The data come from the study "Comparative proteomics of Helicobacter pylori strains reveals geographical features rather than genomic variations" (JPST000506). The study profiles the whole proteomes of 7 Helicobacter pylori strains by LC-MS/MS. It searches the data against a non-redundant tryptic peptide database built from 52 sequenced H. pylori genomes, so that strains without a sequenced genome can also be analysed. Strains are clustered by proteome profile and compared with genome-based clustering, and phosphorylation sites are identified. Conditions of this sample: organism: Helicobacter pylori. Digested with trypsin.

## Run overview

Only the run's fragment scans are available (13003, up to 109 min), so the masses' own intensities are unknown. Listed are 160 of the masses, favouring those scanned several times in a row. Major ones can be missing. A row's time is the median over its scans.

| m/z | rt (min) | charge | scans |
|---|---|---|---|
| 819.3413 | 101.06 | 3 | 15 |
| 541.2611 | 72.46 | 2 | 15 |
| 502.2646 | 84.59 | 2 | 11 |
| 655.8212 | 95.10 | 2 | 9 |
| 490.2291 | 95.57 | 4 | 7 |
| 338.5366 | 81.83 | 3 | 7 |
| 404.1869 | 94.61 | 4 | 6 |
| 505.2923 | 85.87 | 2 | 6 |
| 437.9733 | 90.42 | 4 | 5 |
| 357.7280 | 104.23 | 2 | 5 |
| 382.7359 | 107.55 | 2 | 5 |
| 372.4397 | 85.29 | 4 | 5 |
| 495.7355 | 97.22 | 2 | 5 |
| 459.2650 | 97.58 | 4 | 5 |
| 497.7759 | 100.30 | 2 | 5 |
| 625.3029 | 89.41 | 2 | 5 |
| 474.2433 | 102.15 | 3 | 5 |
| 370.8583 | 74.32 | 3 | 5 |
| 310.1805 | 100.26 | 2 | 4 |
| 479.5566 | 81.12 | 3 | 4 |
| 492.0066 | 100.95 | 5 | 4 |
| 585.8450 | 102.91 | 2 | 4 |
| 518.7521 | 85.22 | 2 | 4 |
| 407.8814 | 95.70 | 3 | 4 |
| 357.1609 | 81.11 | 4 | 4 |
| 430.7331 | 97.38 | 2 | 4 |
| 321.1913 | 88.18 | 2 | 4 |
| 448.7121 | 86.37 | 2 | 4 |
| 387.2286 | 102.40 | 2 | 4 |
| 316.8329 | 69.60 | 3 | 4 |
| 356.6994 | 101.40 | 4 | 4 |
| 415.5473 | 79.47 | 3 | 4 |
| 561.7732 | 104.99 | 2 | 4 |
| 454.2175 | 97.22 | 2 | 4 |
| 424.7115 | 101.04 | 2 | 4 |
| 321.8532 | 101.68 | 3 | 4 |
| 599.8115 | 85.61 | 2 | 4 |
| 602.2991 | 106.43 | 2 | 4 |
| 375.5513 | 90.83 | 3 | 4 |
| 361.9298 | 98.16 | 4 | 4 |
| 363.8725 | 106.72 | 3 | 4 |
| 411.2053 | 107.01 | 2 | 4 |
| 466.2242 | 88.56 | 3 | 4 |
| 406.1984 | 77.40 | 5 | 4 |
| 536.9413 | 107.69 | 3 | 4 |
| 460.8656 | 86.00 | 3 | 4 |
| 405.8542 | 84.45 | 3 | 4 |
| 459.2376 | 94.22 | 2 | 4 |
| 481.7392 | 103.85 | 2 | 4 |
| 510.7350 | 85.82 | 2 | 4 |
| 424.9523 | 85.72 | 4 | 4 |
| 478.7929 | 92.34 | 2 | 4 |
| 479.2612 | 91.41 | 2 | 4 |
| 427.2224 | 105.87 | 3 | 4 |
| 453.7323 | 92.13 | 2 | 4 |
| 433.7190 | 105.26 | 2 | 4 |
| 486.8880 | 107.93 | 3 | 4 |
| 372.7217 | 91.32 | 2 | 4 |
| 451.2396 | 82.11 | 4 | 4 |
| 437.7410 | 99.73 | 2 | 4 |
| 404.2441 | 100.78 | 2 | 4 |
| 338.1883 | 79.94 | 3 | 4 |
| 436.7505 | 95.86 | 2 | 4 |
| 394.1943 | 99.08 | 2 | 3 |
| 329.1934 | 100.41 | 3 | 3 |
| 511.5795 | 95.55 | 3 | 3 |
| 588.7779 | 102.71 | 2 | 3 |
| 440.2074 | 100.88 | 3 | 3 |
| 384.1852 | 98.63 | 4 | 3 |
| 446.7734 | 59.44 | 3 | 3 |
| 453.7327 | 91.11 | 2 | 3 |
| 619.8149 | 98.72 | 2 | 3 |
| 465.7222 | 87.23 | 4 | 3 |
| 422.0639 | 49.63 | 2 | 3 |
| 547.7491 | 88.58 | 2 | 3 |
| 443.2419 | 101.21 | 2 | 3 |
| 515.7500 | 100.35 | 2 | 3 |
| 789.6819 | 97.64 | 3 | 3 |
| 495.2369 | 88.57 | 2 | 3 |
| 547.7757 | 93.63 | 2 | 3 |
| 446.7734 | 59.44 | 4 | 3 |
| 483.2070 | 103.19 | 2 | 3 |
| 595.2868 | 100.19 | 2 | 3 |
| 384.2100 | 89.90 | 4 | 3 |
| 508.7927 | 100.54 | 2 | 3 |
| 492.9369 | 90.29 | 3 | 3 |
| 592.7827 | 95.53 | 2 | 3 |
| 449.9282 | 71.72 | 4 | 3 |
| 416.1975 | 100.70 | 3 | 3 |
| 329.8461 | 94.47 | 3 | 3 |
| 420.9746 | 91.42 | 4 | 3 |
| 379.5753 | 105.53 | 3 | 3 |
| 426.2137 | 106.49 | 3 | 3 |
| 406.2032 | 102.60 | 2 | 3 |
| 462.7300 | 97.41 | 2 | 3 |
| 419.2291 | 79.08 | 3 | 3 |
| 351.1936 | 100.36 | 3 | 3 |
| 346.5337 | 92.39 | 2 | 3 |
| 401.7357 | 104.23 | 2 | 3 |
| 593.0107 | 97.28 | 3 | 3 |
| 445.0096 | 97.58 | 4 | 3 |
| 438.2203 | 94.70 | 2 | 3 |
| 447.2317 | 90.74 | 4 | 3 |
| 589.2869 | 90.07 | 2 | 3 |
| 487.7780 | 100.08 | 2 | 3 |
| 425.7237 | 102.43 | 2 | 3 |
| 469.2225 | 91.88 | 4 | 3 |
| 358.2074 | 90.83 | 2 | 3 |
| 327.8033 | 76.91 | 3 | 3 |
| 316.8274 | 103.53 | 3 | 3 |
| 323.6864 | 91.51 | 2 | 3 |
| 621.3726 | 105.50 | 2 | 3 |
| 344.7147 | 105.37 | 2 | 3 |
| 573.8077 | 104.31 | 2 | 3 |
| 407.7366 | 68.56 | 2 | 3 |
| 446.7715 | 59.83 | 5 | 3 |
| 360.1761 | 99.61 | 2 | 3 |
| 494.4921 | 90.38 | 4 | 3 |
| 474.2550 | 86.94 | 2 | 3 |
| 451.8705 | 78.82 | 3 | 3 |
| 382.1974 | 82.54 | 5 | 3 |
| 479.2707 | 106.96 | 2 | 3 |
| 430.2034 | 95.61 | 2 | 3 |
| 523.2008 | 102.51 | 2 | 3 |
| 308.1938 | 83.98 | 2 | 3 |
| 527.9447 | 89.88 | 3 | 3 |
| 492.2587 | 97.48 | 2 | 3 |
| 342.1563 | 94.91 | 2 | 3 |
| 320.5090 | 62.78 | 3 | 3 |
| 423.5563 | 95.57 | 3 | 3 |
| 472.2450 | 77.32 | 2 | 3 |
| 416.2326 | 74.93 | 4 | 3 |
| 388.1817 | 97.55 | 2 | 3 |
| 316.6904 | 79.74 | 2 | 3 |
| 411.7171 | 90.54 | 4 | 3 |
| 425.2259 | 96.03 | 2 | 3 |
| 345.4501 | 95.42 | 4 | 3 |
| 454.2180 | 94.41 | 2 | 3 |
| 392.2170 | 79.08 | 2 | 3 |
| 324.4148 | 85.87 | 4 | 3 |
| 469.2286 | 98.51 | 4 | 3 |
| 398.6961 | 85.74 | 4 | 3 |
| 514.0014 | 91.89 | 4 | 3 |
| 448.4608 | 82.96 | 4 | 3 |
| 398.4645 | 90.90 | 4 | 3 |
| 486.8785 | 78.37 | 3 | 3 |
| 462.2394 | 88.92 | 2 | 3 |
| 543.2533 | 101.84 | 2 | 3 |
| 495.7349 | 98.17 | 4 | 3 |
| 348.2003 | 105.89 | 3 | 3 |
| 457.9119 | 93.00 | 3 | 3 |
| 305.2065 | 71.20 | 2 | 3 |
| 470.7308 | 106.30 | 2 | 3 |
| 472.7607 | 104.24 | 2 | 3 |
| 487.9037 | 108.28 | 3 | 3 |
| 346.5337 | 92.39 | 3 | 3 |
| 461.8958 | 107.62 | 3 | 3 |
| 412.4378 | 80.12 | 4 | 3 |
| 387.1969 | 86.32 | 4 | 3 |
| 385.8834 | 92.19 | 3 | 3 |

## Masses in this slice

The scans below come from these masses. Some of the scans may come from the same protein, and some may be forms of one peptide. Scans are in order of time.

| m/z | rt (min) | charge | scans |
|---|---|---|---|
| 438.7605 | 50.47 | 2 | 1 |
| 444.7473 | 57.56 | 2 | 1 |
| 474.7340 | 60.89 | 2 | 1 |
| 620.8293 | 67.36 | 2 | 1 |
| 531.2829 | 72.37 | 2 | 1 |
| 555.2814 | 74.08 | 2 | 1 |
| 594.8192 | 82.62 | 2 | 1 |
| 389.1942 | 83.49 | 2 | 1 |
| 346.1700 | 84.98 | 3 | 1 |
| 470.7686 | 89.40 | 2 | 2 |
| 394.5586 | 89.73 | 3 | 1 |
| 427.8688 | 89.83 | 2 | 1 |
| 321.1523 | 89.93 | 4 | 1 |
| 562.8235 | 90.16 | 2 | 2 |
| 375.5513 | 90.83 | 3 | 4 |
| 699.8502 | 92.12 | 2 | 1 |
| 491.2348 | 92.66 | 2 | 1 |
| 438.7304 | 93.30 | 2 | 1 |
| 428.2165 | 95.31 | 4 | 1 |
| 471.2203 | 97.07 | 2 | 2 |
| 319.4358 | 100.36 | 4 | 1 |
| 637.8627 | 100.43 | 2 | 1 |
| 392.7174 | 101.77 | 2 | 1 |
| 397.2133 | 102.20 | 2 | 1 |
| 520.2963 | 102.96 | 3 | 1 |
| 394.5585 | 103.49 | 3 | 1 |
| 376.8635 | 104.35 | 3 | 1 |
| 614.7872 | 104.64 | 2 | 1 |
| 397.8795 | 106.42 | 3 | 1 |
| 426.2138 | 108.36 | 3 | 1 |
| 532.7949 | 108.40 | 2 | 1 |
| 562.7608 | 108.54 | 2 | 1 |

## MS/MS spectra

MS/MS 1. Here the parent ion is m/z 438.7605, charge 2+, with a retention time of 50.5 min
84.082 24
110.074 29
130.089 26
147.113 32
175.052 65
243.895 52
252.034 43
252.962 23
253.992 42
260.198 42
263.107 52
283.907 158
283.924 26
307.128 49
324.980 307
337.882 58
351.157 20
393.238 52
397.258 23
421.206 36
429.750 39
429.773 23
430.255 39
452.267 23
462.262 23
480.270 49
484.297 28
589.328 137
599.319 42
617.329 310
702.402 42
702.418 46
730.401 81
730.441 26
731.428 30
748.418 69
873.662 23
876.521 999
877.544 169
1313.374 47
Candidate: RVHSHLK
Confidence: 0.90
Assigned peaks:
  84.082 imm K-NH3
  110.074 imm H
  147.113 y1
  260.198 y2
  393.238 b3
  397.258 y3
  430.255 p-NH3²⁺
  462.262 b4-H2O
  480.270 b4
  599.319 b5-H2O
  617.329 b5
  702.402 y6-H2O
  876.521 p

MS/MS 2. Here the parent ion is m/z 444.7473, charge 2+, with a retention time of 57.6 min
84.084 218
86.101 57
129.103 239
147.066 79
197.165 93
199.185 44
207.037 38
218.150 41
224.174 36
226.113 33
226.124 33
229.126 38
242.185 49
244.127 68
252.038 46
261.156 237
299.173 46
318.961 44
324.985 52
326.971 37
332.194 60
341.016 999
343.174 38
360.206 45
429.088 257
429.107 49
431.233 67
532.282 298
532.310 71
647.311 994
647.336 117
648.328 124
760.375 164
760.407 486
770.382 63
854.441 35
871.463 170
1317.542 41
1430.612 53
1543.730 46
Candidate: KIDTANAR
Confidence: 0.99
Assigned peaks:
  224.174 b2-H2O
  229.126 y2-NH3
  242.185 b2
  343.174 y3-NH3
  360.206 y3
  431.233 y4
  532.282 y5
  647.311 y6
  760.407 y7

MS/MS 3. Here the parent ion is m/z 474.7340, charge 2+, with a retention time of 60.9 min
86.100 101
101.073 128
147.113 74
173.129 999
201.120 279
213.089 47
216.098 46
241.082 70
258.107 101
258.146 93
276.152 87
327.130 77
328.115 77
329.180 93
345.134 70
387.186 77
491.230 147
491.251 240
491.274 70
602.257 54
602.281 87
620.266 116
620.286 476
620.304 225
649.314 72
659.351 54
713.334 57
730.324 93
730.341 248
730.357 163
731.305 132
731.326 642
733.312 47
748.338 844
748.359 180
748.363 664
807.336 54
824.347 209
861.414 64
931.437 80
Candidate: SLQESQEK
Confidence: 0.95
Assigned peaks:
  147.113 y1
  173.129 a2
  201.120 b2
  216.098 int SQ
  258.107 int QE
  258.146 y2-H2O
  276.152 y2
  329.180 b3
  387.186 y3-NH3
  491.251 y4
  602.281 y5-H2O
  620.286 y5
  730.341 y6-H2O
  731.326 y6-NH3
  748.338 y6
  861.414 y7

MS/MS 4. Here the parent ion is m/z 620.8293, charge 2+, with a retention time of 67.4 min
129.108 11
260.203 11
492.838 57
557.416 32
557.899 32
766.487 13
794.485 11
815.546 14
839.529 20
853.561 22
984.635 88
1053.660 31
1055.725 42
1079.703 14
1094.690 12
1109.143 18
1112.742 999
Candidate: not identified

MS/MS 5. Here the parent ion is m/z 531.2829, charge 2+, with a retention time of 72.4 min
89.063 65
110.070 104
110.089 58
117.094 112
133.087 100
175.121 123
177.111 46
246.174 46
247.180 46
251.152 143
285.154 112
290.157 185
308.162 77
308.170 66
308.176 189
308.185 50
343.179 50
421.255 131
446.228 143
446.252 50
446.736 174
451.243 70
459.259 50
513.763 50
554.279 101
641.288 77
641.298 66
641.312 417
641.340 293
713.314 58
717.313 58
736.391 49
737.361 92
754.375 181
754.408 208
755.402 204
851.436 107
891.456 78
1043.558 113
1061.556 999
Candidate: GLHLSQHNR
Confidence: 0.99
Assigned peaks:
  110.070 imm H
  175.121 y1
  290.157 b3-H2O
  308.170 b3
  421.255 b4
  446.228 y7²⁺
  554.279 y4
  641.312 y5
  736.391 y6-H2O
  737.361 y6-NH3
  754.408 y6
  755.402 b7-H2O
  891.456 y7
  1061.556 p

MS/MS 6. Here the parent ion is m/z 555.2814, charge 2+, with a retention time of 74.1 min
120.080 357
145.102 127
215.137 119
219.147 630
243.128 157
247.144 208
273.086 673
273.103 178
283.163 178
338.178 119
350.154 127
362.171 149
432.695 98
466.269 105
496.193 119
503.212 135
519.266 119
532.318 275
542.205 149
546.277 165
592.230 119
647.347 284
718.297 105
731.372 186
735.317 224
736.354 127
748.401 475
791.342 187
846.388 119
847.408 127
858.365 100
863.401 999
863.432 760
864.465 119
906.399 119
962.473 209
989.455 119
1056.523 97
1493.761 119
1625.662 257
Candidate: FVDTN[Deamidated]TQRK
Confidence: 0.95
Assigned peaks:
  120.080 imm F
  219.147 a2
  247.144 b2
  362.171 b3
  532.318 y4
  546.277 p-H2O²⁺
  647.347 y5
  731.372 y6-NH3
  748.401 y6
  846.388 y7-NH3
  863.432 y7

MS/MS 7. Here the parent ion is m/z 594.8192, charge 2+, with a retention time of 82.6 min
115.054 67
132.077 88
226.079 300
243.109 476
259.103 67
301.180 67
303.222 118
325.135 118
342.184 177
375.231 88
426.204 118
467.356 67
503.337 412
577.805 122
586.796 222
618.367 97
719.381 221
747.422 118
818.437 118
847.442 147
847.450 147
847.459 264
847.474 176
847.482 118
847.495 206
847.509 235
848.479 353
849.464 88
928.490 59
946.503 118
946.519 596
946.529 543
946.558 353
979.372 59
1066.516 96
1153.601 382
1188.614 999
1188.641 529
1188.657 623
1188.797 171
Candidate: NQVTQDSLRK
Confidence: 0.90
Assigned peaks:
  226.079 b2-NH3
  243.109 b2
  426.204 b4-NH3
  503.337 y4
  618.367 y5
  847.459 y7
  946.529 y8

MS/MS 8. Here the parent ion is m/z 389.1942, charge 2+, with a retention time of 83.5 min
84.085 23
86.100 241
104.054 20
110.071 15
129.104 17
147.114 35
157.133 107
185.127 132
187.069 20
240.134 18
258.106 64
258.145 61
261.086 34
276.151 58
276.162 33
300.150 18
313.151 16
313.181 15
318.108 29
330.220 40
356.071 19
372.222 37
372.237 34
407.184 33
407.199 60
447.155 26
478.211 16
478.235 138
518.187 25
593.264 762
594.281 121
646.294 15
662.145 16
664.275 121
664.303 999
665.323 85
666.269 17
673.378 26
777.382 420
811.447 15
Candidate: IADAMEK
Confidence: 0.99
Assigned peaks:
  86.100 imm L/I
  104.054 imm M
  129.104 y1-H2O
  147.114 y1
  157.133 a2
  185.127 b2
  258.145 y2-H2O
  276.162 y2
  407.199 y3
  447.155 int DAME
  478.235 y4
  593.264 y5
  646.294 y6-H2O
  664.303 y6
  777.382 p

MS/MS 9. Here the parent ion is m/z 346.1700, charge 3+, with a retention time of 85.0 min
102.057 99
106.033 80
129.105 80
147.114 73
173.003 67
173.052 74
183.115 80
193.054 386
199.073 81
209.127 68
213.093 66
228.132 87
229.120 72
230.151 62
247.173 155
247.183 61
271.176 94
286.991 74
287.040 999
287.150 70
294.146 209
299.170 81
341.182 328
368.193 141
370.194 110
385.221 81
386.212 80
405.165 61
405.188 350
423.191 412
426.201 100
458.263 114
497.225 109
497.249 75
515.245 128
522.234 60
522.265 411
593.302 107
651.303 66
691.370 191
Candidate: VGAASEVEM[Oxidation]K
Confidence: 0.99
Assigned peaks:
  129.105 a2
  147.114 y1
  228.132 b3
  230.151 y2-CH4SO
  271.176 a4
  294.146 y2
  299.170 b4
  368.193 b5-H2O
  405.188 y7²⁺
  423.191 y3
  458.263 y4-CH4SO
  515.245 b6
  522.265 y4
  651.303 y5

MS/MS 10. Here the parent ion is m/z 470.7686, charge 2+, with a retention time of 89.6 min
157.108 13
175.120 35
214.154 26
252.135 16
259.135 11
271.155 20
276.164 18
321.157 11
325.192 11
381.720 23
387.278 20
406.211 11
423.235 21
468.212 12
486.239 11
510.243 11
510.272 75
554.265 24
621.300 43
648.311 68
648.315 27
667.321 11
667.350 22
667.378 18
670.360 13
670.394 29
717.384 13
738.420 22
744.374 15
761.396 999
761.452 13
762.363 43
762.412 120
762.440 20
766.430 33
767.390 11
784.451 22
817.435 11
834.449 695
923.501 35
Candidate: RNPGELVR
Confidence: 0.90
Assigned peaks:
  157.108 y1-H2O
  175.120 y1
  271.155 b2
  387.278 y3
  554.265 b5
  667.350 b6
  670.394 y6
  766.430 b7
  767.390 y7-NH3
  784.451 y7

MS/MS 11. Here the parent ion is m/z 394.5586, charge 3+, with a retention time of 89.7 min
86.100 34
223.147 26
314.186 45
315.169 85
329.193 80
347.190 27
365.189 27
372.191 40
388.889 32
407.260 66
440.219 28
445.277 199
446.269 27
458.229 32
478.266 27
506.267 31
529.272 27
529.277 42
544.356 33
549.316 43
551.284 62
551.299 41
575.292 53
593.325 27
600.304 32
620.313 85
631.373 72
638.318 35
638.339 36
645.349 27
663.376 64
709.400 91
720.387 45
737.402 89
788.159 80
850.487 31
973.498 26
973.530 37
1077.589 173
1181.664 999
Candidate: [Carbamidomethyl]-HKIDSVIQGK
Confidence: 0.20
Alternatives: H[Carbamidomethyl]KIDSVIQGK 0.10; HK[Carbamidomethyl]IDSVIQGK 0.05; other 0.65
The fragments leave the site open.
Assigned peaks under the best match:
  86.100 imm L/I
  223.147 y4²⁺
  314.186 y3-H2O
  315.169 y3-NH3
  365.189 y7-NH3²⁺
  388.889 p-NH3³⁺
  445.277 y4
  544.356 y5
  551.299 b4
  620.313 b5-H2O
  631.373 y6
  638.318 b5
  709.400 a6
  737.402 b6
  850.487 b7
  1181.664 p

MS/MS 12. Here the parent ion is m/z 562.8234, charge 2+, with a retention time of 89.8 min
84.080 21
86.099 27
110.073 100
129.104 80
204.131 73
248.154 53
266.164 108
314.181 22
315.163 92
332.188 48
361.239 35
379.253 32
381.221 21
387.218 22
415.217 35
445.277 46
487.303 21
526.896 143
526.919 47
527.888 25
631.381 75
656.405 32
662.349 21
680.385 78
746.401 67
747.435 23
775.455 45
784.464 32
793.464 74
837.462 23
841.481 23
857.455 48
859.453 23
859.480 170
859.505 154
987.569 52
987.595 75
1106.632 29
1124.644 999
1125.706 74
Candidate: HKIDSVIQGK
Confidence: 0.99
Assigned peaks:
  84.080 imm K-NH3
  86.099 imm L/I
  110.073 imm H
  129.104 y1-H2O
  204.131 y2
  248.154 b2-H2O
  266.164 b2
  315.163 y3-NH3
  332.188 y3
  361.239 b3-H2O
  379.253 b3
  445.277 y4
  631.381 y6
  662.349 b6-H2O
  680.385 b6
  746.401 y7
  775.455 b7-H2O
  793.464 b7
  841.481 y8-H2O
  859.480 y8
  987.595 y9
  1124.644 p

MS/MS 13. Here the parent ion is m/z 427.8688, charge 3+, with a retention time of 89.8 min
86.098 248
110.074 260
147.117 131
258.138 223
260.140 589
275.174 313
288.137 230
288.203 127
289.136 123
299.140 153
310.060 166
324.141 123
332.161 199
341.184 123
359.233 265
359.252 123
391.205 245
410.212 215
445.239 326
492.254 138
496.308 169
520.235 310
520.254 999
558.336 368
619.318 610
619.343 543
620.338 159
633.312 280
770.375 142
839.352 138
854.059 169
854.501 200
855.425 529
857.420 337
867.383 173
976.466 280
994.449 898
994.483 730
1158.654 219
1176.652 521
Candidate: TWHSNC[Carbamidomethyl]HALR
Confidence: 0.98
Assigned peaks:
  86.098 imm L/I
  110.074 imm H
  260.140 a2
  288.137 b2
  288.203 y2
  332.161 y8³⁺
  359.233 y3
  496.308 y4
  770.375 y6
  857.420 y7
  976.466 y8-H2O
  994.449 y8

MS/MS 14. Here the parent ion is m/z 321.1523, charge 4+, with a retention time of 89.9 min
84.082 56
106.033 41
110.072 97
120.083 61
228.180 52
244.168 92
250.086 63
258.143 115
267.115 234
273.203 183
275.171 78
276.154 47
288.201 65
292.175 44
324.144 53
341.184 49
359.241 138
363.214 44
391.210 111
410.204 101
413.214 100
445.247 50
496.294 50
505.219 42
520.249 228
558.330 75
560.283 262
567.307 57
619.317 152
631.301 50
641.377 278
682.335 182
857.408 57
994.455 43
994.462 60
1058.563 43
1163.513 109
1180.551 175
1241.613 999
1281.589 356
Same neutral mass as scan 13, at another charge and at about the same time. Shared peaks include scan 13's y2, y3, y7 and y8.
Candidate: TWHSNC[Carbamidomethyl]HALR
Confidence: 0.90
Assigned peaks:
  110.072 imm H
  288.201 y2
  359.241 y3
  496.294 y4
  857.408 y7
  994.462 y8
  1163.513 y9-NH3
  1180.551 y9
  1281.589 p

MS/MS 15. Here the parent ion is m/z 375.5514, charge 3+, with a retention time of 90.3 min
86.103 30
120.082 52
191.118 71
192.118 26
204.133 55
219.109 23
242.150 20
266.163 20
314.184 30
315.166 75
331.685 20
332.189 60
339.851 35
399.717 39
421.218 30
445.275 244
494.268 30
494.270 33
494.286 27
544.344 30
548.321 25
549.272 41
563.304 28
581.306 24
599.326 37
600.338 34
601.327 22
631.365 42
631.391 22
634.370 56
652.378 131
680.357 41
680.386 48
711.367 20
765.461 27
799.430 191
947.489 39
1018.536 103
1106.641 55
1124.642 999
Same neutral mass as scan 12, in a different charge state. Recurring here: that scan's b2, b6, y2, y3 and y4.
Candidate: HKIDSVIQGK
Confidence: 0.99
Assigned peaks:
  204.133 y2
  266.163 b2
  315.166 y3-NH3
  331.685 b6-H2O²⁺
  332.189 y3
  445.275 y4
  494.270 b4
  494.286 y9²⁺
  544.344 y5
  563.304 b5-H2O
  581.306 b5
  631.365 y6
  652.378 a6
  680.386 b6
  1124.642 p

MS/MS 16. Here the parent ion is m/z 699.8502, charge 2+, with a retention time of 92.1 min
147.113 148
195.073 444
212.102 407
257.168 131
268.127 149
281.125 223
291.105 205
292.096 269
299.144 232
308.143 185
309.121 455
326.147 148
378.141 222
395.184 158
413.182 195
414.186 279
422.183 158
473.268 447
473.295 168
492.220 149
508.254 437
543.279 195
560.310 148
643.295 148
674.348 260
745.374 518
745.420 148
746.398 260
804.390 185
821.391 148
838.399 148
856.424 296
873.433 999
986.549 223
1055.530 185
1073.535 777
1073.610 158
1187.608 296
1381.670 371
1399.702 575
Candidate: NPNSIQANSPTQK
Confidence: 0.99
Assigned peaks:
  147.113 y1
  195.073 b2-NH3
  212.102 b2
  309.121 b3-NH3
  326.147 b3
  413.182 b4
  473.268 y4
  508.254 b5-H2O
  543.279 y5-NH3
  560.310 y5
  674.348 y6
  745.374 y7
  821.391 b8-H2O
  856.424 y8-NH3
  873.433 y8
  1055.530 y10-H2O
  1187.608 y11

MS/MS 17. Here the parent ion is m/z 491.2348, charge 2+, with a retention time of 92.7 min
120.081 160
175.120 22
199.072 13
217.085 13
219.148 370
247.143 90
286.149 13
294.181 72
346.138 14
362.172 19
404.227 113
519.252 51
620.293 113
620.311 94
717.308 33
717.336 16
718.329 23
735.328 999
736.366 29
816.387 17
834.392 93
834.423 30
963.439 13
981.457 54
Compared with scan 6, the neutral mass is about 128.09 Da lighter. Recurring here: scan 6's b2 and b3. Shifted by that mass: scan 6's y4 to 404.227 (y3 here), y5 to 519.252 (y4 here), y6 to 620.293 (y5 here), y7 to 735.328 (y6 here).
Candidate: FVDTN[Deamidated]TQR
Confidence: 0.99
Assigned peaks:
  120.081 imm F
  175.120 y1
  219.148 a2
  247.143 b2
  286.149 y2-NH3
  362.172 b3
  404.227 y3
  519.252 y4
  620.293 y5
  717.308 y6-H2O
  735.328 y6
  816.387 y7-H2O
  834.392 y7
  981.457 p

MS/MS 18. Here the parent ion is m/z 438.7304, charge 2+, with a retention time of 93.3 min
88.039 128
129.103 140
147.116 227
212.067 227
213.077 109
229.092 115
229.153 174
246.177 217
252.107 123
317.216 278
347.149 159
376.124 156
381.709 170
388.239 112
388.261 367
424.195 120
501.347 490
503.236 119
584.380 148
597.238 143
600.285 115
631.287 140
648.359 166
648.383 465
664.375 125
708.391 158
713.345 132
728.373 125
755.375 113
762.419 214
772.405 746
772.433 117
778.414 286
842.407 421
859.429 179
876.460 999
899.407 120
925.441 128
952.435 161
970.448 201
Candidate: NNM[Oxidation]LAAVK
Confidence: 0.90
Assigned peaks:
  129.103 y1-H2O
  212.067 b2-NH3
  229.092 b2
  229.153 y2-NH3
  246.177 y2
  317.216 y3
  376.124 b3
  381.709 y7²⁺
  388.261 y4
  501.347 y5
  631.287 b6
  648.383 y6
  762.419 y7
  876.460 p

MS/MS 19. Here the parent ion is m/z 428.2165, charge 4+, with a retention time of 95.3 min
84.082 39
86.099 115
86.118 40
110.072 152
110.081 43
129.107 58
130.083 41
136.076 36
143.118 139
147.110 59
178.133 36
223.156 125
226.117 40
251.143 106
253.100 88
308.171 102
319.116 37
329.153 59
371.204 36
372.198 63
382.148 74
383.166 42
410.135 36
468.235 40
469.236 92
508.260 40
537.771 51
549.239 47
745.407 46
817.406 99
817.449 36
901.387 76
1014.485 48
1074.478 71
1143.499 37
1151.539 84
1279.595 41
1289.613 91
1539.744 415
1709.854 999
Relative to scan 5, this peptide measures about 648.29 Da heavier. Recurring here: scan 5's b3. Moved by the same mass: that scan's y5 to 1289.613 (y10 here), y7 to 1539.744 (y12 here).
Candidate: GLHLSQHNRYDQNK
Confidence: 0.90
Assigned peaks:
  84.082 imm K-NH3
  86.099 imm L/I
  110.072 imm H
  136.076 imm Y
  143.118 a2
  308.171 b3
  371.204 y3-H2O
  468.235 y11³⁺
  469.236 y7²⁺
  537.771 y8²⁺
  1289.613 y10
  1539.744 y12
  1709.854 p

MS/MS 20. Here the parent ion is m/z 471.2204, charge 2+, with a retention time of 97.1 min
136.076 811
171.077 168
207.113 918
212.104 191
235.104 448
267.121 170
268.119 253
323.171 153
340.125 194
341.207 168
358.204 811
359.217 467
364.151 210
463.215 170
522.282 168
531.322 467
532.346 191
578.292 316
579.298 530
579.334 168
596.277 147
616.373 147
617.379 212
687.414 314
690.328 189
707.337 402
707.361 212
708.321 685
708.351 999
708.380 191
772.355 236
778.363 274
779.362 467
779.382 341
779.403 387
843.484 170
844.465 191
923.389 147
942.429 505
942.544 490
Candidate: YAEGYPNK
Confidence: 0.95
Assigned peaks:
  136.076 imm Y
  207.113 a2
  235.104 b2
  358.204 y3
  364.151 b3
  578.292 y5
  707.337 y6
  778.363 y7

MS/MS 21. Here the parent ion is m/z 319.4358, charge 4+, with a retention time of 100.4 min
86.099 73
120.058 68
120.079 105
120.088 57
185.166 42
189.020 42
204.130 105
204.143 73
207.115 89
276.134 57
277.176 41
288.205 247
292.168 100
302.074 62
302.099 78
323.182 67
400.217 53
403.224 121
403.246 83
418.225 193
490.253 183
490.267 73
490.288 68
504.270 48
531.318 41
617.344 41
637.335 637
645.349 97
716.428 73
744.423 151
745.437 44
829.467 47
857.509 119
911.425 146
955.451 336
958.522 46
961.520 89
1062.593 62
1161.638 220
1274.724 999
Candidate: LVTHGHVLVDGK
Confidence: 0.50
Alternatives: other 0.50
Assigned peaks:
  86.099 imm L/I
  185.166 a2
  323.182 b6²⁺
  400.217 y4-H2O
  418.225 y4
  490.288 b5-H2O
  531.318 y5
  645.349 b6
  716.428 a7
  744.423 b7
  857.509 b8
  961.520 y9
  1062.593 y10
  1161.638 y11
  1274.724 p

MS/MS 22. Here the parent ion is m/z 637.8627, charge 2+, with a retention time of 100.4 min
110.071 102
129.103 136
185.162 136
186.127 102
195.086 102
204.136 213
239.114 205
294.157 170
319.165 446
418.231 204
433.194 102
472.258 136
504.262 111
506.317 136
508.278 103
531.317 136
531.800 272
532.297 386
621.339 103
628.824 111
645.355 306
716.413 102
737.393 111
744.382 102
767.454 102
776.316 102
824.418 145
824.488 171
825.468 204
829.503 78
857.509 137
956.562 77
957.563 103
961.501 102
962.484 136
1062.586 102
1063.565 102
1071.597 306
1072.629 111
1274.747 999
Candidate: LVTHGHVLVDGK
Confidence: 0.99
Assigned peaks:
  110.071 imm H
  129.103 y1-H2O
  185.162 a2
  186.127 y2-H2O
  204.136 y2
  294.157 int GHV
  319.165 y3
  418.231 y4
  433.194 int THGH
  472.258 y9-H2O²⁺
  508.278 b5
  531.317 y5
  531.800 y10²⁺
  645.355 b6
  767.454 y7
  857.509 b8
  956.562 b9
  1062.586 y10
  1071.597 b10

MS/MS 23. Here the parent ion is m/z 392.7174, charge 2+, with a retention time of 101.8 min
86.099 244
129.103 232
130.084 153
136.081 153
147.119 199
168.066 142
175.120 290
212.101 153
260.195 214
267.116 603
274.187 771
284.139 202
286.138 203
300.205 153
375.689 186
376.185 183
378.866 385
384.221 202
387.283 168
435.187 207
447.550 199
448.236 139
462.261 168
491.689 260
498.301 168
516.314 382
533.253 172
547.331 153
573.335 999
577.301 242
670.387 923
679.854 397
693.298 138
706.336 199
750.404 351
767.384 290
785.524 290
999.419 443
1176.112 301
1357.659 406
Candidate: NPGELVR
Confidence: 0.99
Assigned peaks:
  175.120 y1
  212.101 b2
  274.187 y2
  498.301 y4-H2O
  516.314 y4
  573.335 y5
  670.387 y6

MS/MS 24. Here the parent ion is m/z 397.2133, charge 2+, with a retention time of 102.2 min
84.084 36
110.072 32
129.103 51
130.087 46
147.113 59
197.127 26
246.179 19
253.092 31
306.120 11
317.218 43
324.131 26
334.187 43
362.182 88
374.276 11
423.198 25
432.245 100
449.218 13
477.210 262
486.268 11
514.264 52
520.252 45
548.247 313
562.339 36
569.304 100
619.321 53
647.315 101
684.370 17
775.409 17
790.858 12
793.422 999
Candidate: [Gln->pyro-Glu]-QLHDAVK
Confidence: 0.99
Assigned peaks:
  110.072 imm H
  129.103 y1-H2O
  130.087 y1-NH3
  147.113 y1
  197.127 a2
  246.179 y2
  253.092 int HD
  317.218 y3
  324.131 int HDA
  334.187 a3
  362.182 b3
  423.198 int HDAV
  432.245 y4
  449.218 a4
  477.210 b4
  520.252 a5
  548.247 b5
  569.304 y5
  619.321 a6
  647.315 b6
  793.422 p
Apparently also in the isolation window: VREELGMVKK (3+), giving y3 374.276, b4 514.264, y5 562.339, b6 684.370

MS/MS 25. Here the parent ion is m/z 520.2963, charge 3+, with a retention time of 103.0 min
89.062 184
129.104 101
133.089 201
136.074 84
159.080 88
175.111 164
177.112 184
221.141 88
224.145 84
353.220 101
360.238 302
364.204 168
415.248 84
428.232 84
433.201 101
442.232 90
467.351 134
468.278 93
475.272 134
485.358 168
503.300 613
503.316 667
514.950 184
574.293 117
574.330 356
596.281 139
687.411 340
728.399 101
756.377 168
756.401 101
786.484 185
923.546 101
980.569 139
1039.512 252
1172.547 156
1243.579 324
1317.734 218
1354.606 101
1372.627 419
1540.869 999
Candidate: QLVTHGHVLVDGKR
Confidence: 0.99
Assigned peaks:
  360.238 y3
  428.232 b8-NH3²⁺
  475.272 y4
  574.330 y5
  687.411 y6
  756.377 b7-NH3
  786.484 y7
  923.546 y8
  980.569 y9
  1317.734 y12

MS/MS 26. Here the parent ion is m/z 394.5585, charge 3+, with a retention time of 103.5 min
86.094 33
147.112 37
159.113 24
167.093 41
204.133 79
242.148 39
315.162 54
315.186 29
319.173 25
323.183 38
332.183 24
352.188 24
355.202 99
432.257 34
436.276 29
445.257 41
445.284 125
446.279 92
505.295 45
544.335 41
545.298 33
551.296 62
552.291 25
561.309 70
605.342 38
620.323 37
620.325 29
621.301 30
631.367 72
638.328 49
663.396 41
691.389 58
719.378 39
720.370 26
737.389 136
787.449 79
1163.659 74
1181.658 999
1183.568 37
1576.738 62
Against scan 15, the neutral mass is about 57.02 Da heavier. Recurring here: scan 15's y2, y4, y5 and y6. Shifted by that mass: scan 15's b2 to 323.183, b4 to 551.296, b5 to 638.328.
Candidate: [Carbamidomethyl]-HKIDSVIQGK
Confidence: 0.55
Alternatives: H[Carbamidomethyl]KIDSVIQGK 0.10; HK[Carbamidomethyl]IDSVIQGK 0.05; other 0.30
The fragments leave the site open.
Assigned peaks under the best match:
  86.094 imm L/I
  147.112 y1
  167.093 a1
  204.133 y2
  315.162 y3-NH3
  323.183 b2
  445.284 y4
  544.335 y5
  551.296 b4
  620.323 b5-H2O
  621.301 b5-NH3
  631.367 y6
  638.328 b5
  719.378 b6-H2O
  720.370 b6-NH3
  737.389 b6
  1181.658 p

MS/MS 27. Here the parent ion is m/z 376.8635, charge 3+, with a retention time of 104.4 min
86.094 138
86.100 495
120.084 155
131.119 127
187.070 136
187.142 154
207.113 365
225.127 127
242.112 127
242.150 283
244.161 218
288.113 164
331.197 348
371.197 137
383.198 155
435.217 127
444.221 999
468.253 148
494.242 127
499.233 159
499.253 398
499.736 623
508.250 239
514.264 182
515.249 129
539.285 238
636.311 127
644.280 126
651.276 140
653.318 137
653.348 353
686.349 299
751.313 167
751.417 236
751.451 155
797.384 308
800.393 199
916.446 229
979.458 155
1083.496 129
Candidate: LQSFNAHSPK
Confidence: 0.99
Assigned peaks:
  86.094 imm L/I
  225.127 b2-NH3
  242.150 b2
  244.161 y2
  331.197 y3
  435.217 y8-H2O²⁺
  444.221 y8²⁺
  468.253 y4
  499.253 y9-H2O²⁺
  499.736 y9-NH3²⁺
  508.250 y9²⁺
  539.285 y5
  636.311 y6-NH3
  653.348 y6
  800.393 y7

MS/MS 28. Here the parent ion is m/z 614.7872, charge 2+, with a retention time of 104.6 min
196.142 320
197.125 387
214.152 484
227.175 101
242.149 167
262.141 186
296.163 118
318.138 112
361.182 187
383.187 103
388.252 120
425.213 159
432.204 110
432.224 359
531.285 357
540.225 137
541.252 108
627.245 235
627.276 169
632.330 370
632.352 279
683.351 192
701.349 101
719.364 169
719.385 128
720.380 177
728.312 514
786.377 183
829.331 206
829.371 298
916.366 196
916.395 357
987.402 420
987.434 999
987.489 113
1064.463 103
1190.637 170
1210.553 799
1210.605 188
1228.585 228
Candidate: QIASTTSDYDK
Confidence: 0.99
Assigned peaks:
  214.152 a2
  242.149 b2
  262.141 y2
  296.163 b3-NH3
  425.213 y3
  540.225 y4
  627.276 y5
  728.312 y6
  786.377 b8-H2O
  829.371 y7
  916.395 y8
  987.434 y9
  1064.463 b10-H2O

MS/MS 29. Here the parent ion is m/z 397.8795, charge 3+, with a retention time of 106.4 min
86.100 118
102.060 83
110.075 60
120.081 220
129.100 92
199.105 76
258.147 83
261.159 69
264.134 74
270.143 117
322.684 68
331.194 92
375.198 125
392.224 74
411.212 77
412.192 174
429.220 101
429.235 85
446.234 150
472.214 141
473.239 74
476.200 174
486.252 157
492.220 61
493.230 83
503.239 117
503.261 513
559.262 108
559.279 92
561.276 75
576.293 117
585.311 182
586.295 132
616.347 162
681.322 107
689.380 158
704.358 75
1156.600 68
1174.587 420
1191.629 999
Candidate: KYHFLGANNK
Confidence: 0.99
Assigned peaks:
  120.081 imm F
  261.159 y2
  375.198 y3
  411.212 b3-H2O
  412.192 b3-NH3
  429.220 b3
  446.234 y4
  503.261 y5
  559.262 b4-NH3
  576.293 b4
  616.347 y6
  689.380 b5
  1191.629 p

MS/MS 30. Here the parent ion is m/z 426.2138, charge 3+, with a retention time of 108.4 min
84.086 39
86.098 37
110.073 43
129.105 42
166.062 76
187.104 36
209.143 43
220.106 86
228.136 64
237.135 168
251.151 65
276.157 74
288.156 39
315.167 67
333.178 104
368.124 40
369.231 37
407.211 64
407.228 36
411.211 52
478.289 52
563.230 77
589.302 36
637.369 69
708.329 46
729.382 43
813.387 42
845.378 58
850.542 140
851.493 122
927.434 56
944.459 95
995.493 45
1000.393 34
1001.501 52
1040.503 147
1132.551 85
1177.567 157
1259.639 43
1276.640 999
Candidate: VHLNLHDDE[Carbamidomethyl]K
Confidence: 0.50
Alternatives: VHLNLHDDEK[Carbamidomethyl] 0.25; other 0.25
The fragments leave the site open.
Assigned peaks under the best match:
  86.098 imm L/I
  110.073 imm H
  209.143 a2
  237.135 b2
  315.167 y2-H2O
  333.178 y2
  563.230 y4
  813.387 y6
  927.434 y7
  944.459 b8
  1040.503 y8
  1177.567 y9

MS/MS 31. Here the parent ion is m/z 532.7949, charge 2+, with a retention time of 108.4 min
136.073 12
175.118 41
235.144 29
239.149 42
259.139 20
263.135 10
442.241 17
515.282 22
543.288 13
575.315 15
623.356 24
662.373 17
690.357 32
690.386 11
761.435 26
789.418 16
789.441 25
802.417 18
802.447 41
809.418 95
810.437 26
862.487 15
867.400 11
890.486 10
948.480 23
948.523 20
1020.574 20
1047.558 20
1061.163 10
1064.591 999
Candidate: VRGETFVTR
Confidence: 0.99
Assigned peaks:
  175.118 y1
  239.149 b2-NH3
  259.139 y2-NH3
  442.241 b4
  543.288 b5
  623.356 y5
  690.357 b6
  761.435 a7
  789.418 b7
  809.418 y7
  890.486 b8
  948.480 y8-NH3
  1064.591 p

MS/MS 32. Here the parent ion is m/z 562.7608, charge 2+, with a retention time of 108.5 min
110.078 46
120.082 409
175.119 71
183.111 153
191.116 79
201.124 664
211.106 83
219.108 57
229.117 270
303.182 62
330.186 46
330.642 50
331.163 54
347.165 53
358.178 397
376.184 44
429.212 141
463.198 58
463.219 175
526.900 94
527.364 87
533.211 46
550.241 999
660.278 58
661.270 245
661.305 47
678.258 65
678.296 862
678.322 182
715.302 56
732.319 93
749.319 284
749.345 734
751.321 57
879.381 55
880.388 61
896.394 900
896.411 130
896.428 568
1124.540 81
Candidate: EVFAQSC[Carbamidomethyl]QR
Confidence: 0.99
Assigned peaks:
  120.082 imm F
  175.119 y1
  201.124 a2
  211.106 b2-H2O
  229.117 b2
  303.182 y2
  330.642 y5-H2O²⁺
  358.178 b3-H2O
  376.184 b3
  429.212 b4-H2O
  533.211 y4-NH3
  550.241 y4
  660.278 y5-H2O
  661.270 y5-NH3
  678.296 y5
  732.319 y6-NH3
  749.345 y6
  879.381 y7-NH3
  880.388 y7-NH3+i
  896.411 y7

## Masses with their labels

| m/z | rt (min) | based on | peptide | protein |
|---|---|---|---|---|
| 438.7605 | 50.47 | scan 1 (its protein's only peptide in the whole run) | RVHSHLK | pyrE (rests on one peptide) |
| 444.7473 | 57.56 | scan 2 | KIDTANAR | tig |
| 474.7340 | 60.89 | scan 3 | SLQESQEK | tig |
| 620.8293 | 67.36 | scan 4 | not assigned | - |
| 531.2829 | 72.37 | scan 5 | GLHLSQHNR | Type IIS restriction enzyme R protein (MBOIIR) (A0A6F8EMR2) |
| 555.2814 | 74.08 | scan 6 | FVDTN[Deamidated]TQRK | tig |
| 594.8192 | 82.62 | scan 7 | NQVTQDSLRK | Type IIS restriction enzyme R protein (MBOIIR) (A0A6F8EMR2) |
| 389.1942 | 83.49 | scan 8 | IADAMEK | groEL |
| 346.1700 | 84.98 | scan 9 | VGAASEVEM[Oxidation]K | groEL |
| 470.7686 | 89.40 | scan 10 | RNPGELVR | a variant or close relative of miaB |
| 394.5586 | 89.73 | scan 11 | [Carbamidomethyl]-HKIDSVIQGK (only a guess) | a variant or close relative of rpsA, if the peptide is right |
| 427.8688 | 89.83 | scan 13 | TWHSNC[Carbamidomethyl]HALR | (Fe-S)-binding protein (A0AB37V004) |
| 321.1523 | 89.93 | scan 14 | TWHSNC[Carbamidomethyl]HALR | (Fe-S)-binding protein (A0AB37V004) |
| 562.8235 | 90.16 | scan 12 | HKIDSVIQGK | a variant or close relative of rpsA |
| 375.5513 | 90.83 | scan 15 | HKIDSVIQGK | a variant or close relative of rpsA |
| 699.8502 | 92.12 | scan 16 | NPNSIQANSPTQK | a variant or close relative of ligA |
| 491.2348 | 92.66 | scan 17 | FVDTN[Deamidated]TQR | tig |
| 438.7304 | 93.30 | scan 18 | NNM[Oxidation]LAAVK | tig |
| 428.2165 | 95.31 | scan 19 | GLHLSQHNRYDQNK | Type IIS restriction enzyme R protein (MBOIIR) (A0A6F8EMR2) |
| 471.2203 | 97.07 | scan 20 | YAEGYPNK | glyA |
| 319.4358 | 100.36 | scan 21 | LVTHGHVLVDGK (only a guess) | rpsD, if the peptide is right |
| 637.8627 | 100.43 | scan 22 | LVTHGHVLVDGK | rpsD |
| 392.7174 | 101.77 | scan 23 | NPGELVR | a variant or close relative of miaB |
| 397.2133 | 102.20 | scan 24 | [Gln->pyro-Glu]-QLHDAVK | groEL |
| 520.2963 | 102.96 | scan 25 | QLVTHGHVLVDGKR | rpsD |
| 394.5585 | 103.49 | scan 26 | [Carbamidomethyl]-HKIDSVIQGK (uncertain) | a variant or close relative of rpsA, if the peptide is right |
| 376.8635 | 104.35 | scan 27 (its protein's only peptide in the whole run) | LQSFNAHSPK | Pyridoxal phosphate-dependent aminotransferase family protein (A0ABD7CBT9) (rests on one peptide) |
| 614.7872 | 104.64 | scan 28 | QIASTTSDYDK | groEL |
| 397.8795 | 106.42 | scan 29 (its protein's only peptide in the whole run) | KYHFLGANNK | R.Pab1 family restriction endonuclease (A0A7K1P137) (rests on one peptide) |
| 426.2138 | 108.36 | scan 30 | VHLNLHDDE[Carbamidomethyl]K (uncertain) | groEL, if the peptide is right |
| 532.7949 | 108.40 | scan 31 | VRGETFVTR | gmd |
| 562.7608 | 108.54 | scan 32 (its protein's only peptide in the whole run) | EVFAQSC[Carbamidomethyl]QR | Cytochrome C (A0A1Q2S621) (rests on one peptide) |

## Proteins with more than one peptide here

- Scans 2, 3, 6, 17 and 18: 5 peptides of Trigger factor (tig, P56420). These scans cover residues 7-14, 153-161, 336-343 and 406-413 of its 451 residues.
- Scans 5, 7 and 19: 3 peptides of Type IIS restriction enzyme R protein (MBOIIR) (A0A6F8EMR2). These scans cover residues 35-48 and 106-115 of its 423 residues.
- Scans 8, 9, 24 and 28: 4 peptides of Chaperonin GroEL (groEL, P42383). These scans cover residues 21-27, 161-167, 351-361 and 380-389 of its 546 residues. Scan 30 may belong here too.
- Scans 10 and 23: 2 peptides of tRNA-2-methylthio-N(6)-dimethylallyladenosine synthase (miaB, P56131) or of its close relatives.
- Scans 22 and 25: 2 peptides of Small ribosomal subunit protein uS4 (rpsD, Q9ZJT4). These scans cover residues 118-131 of its 208 residues. Scan 21 may belong here too.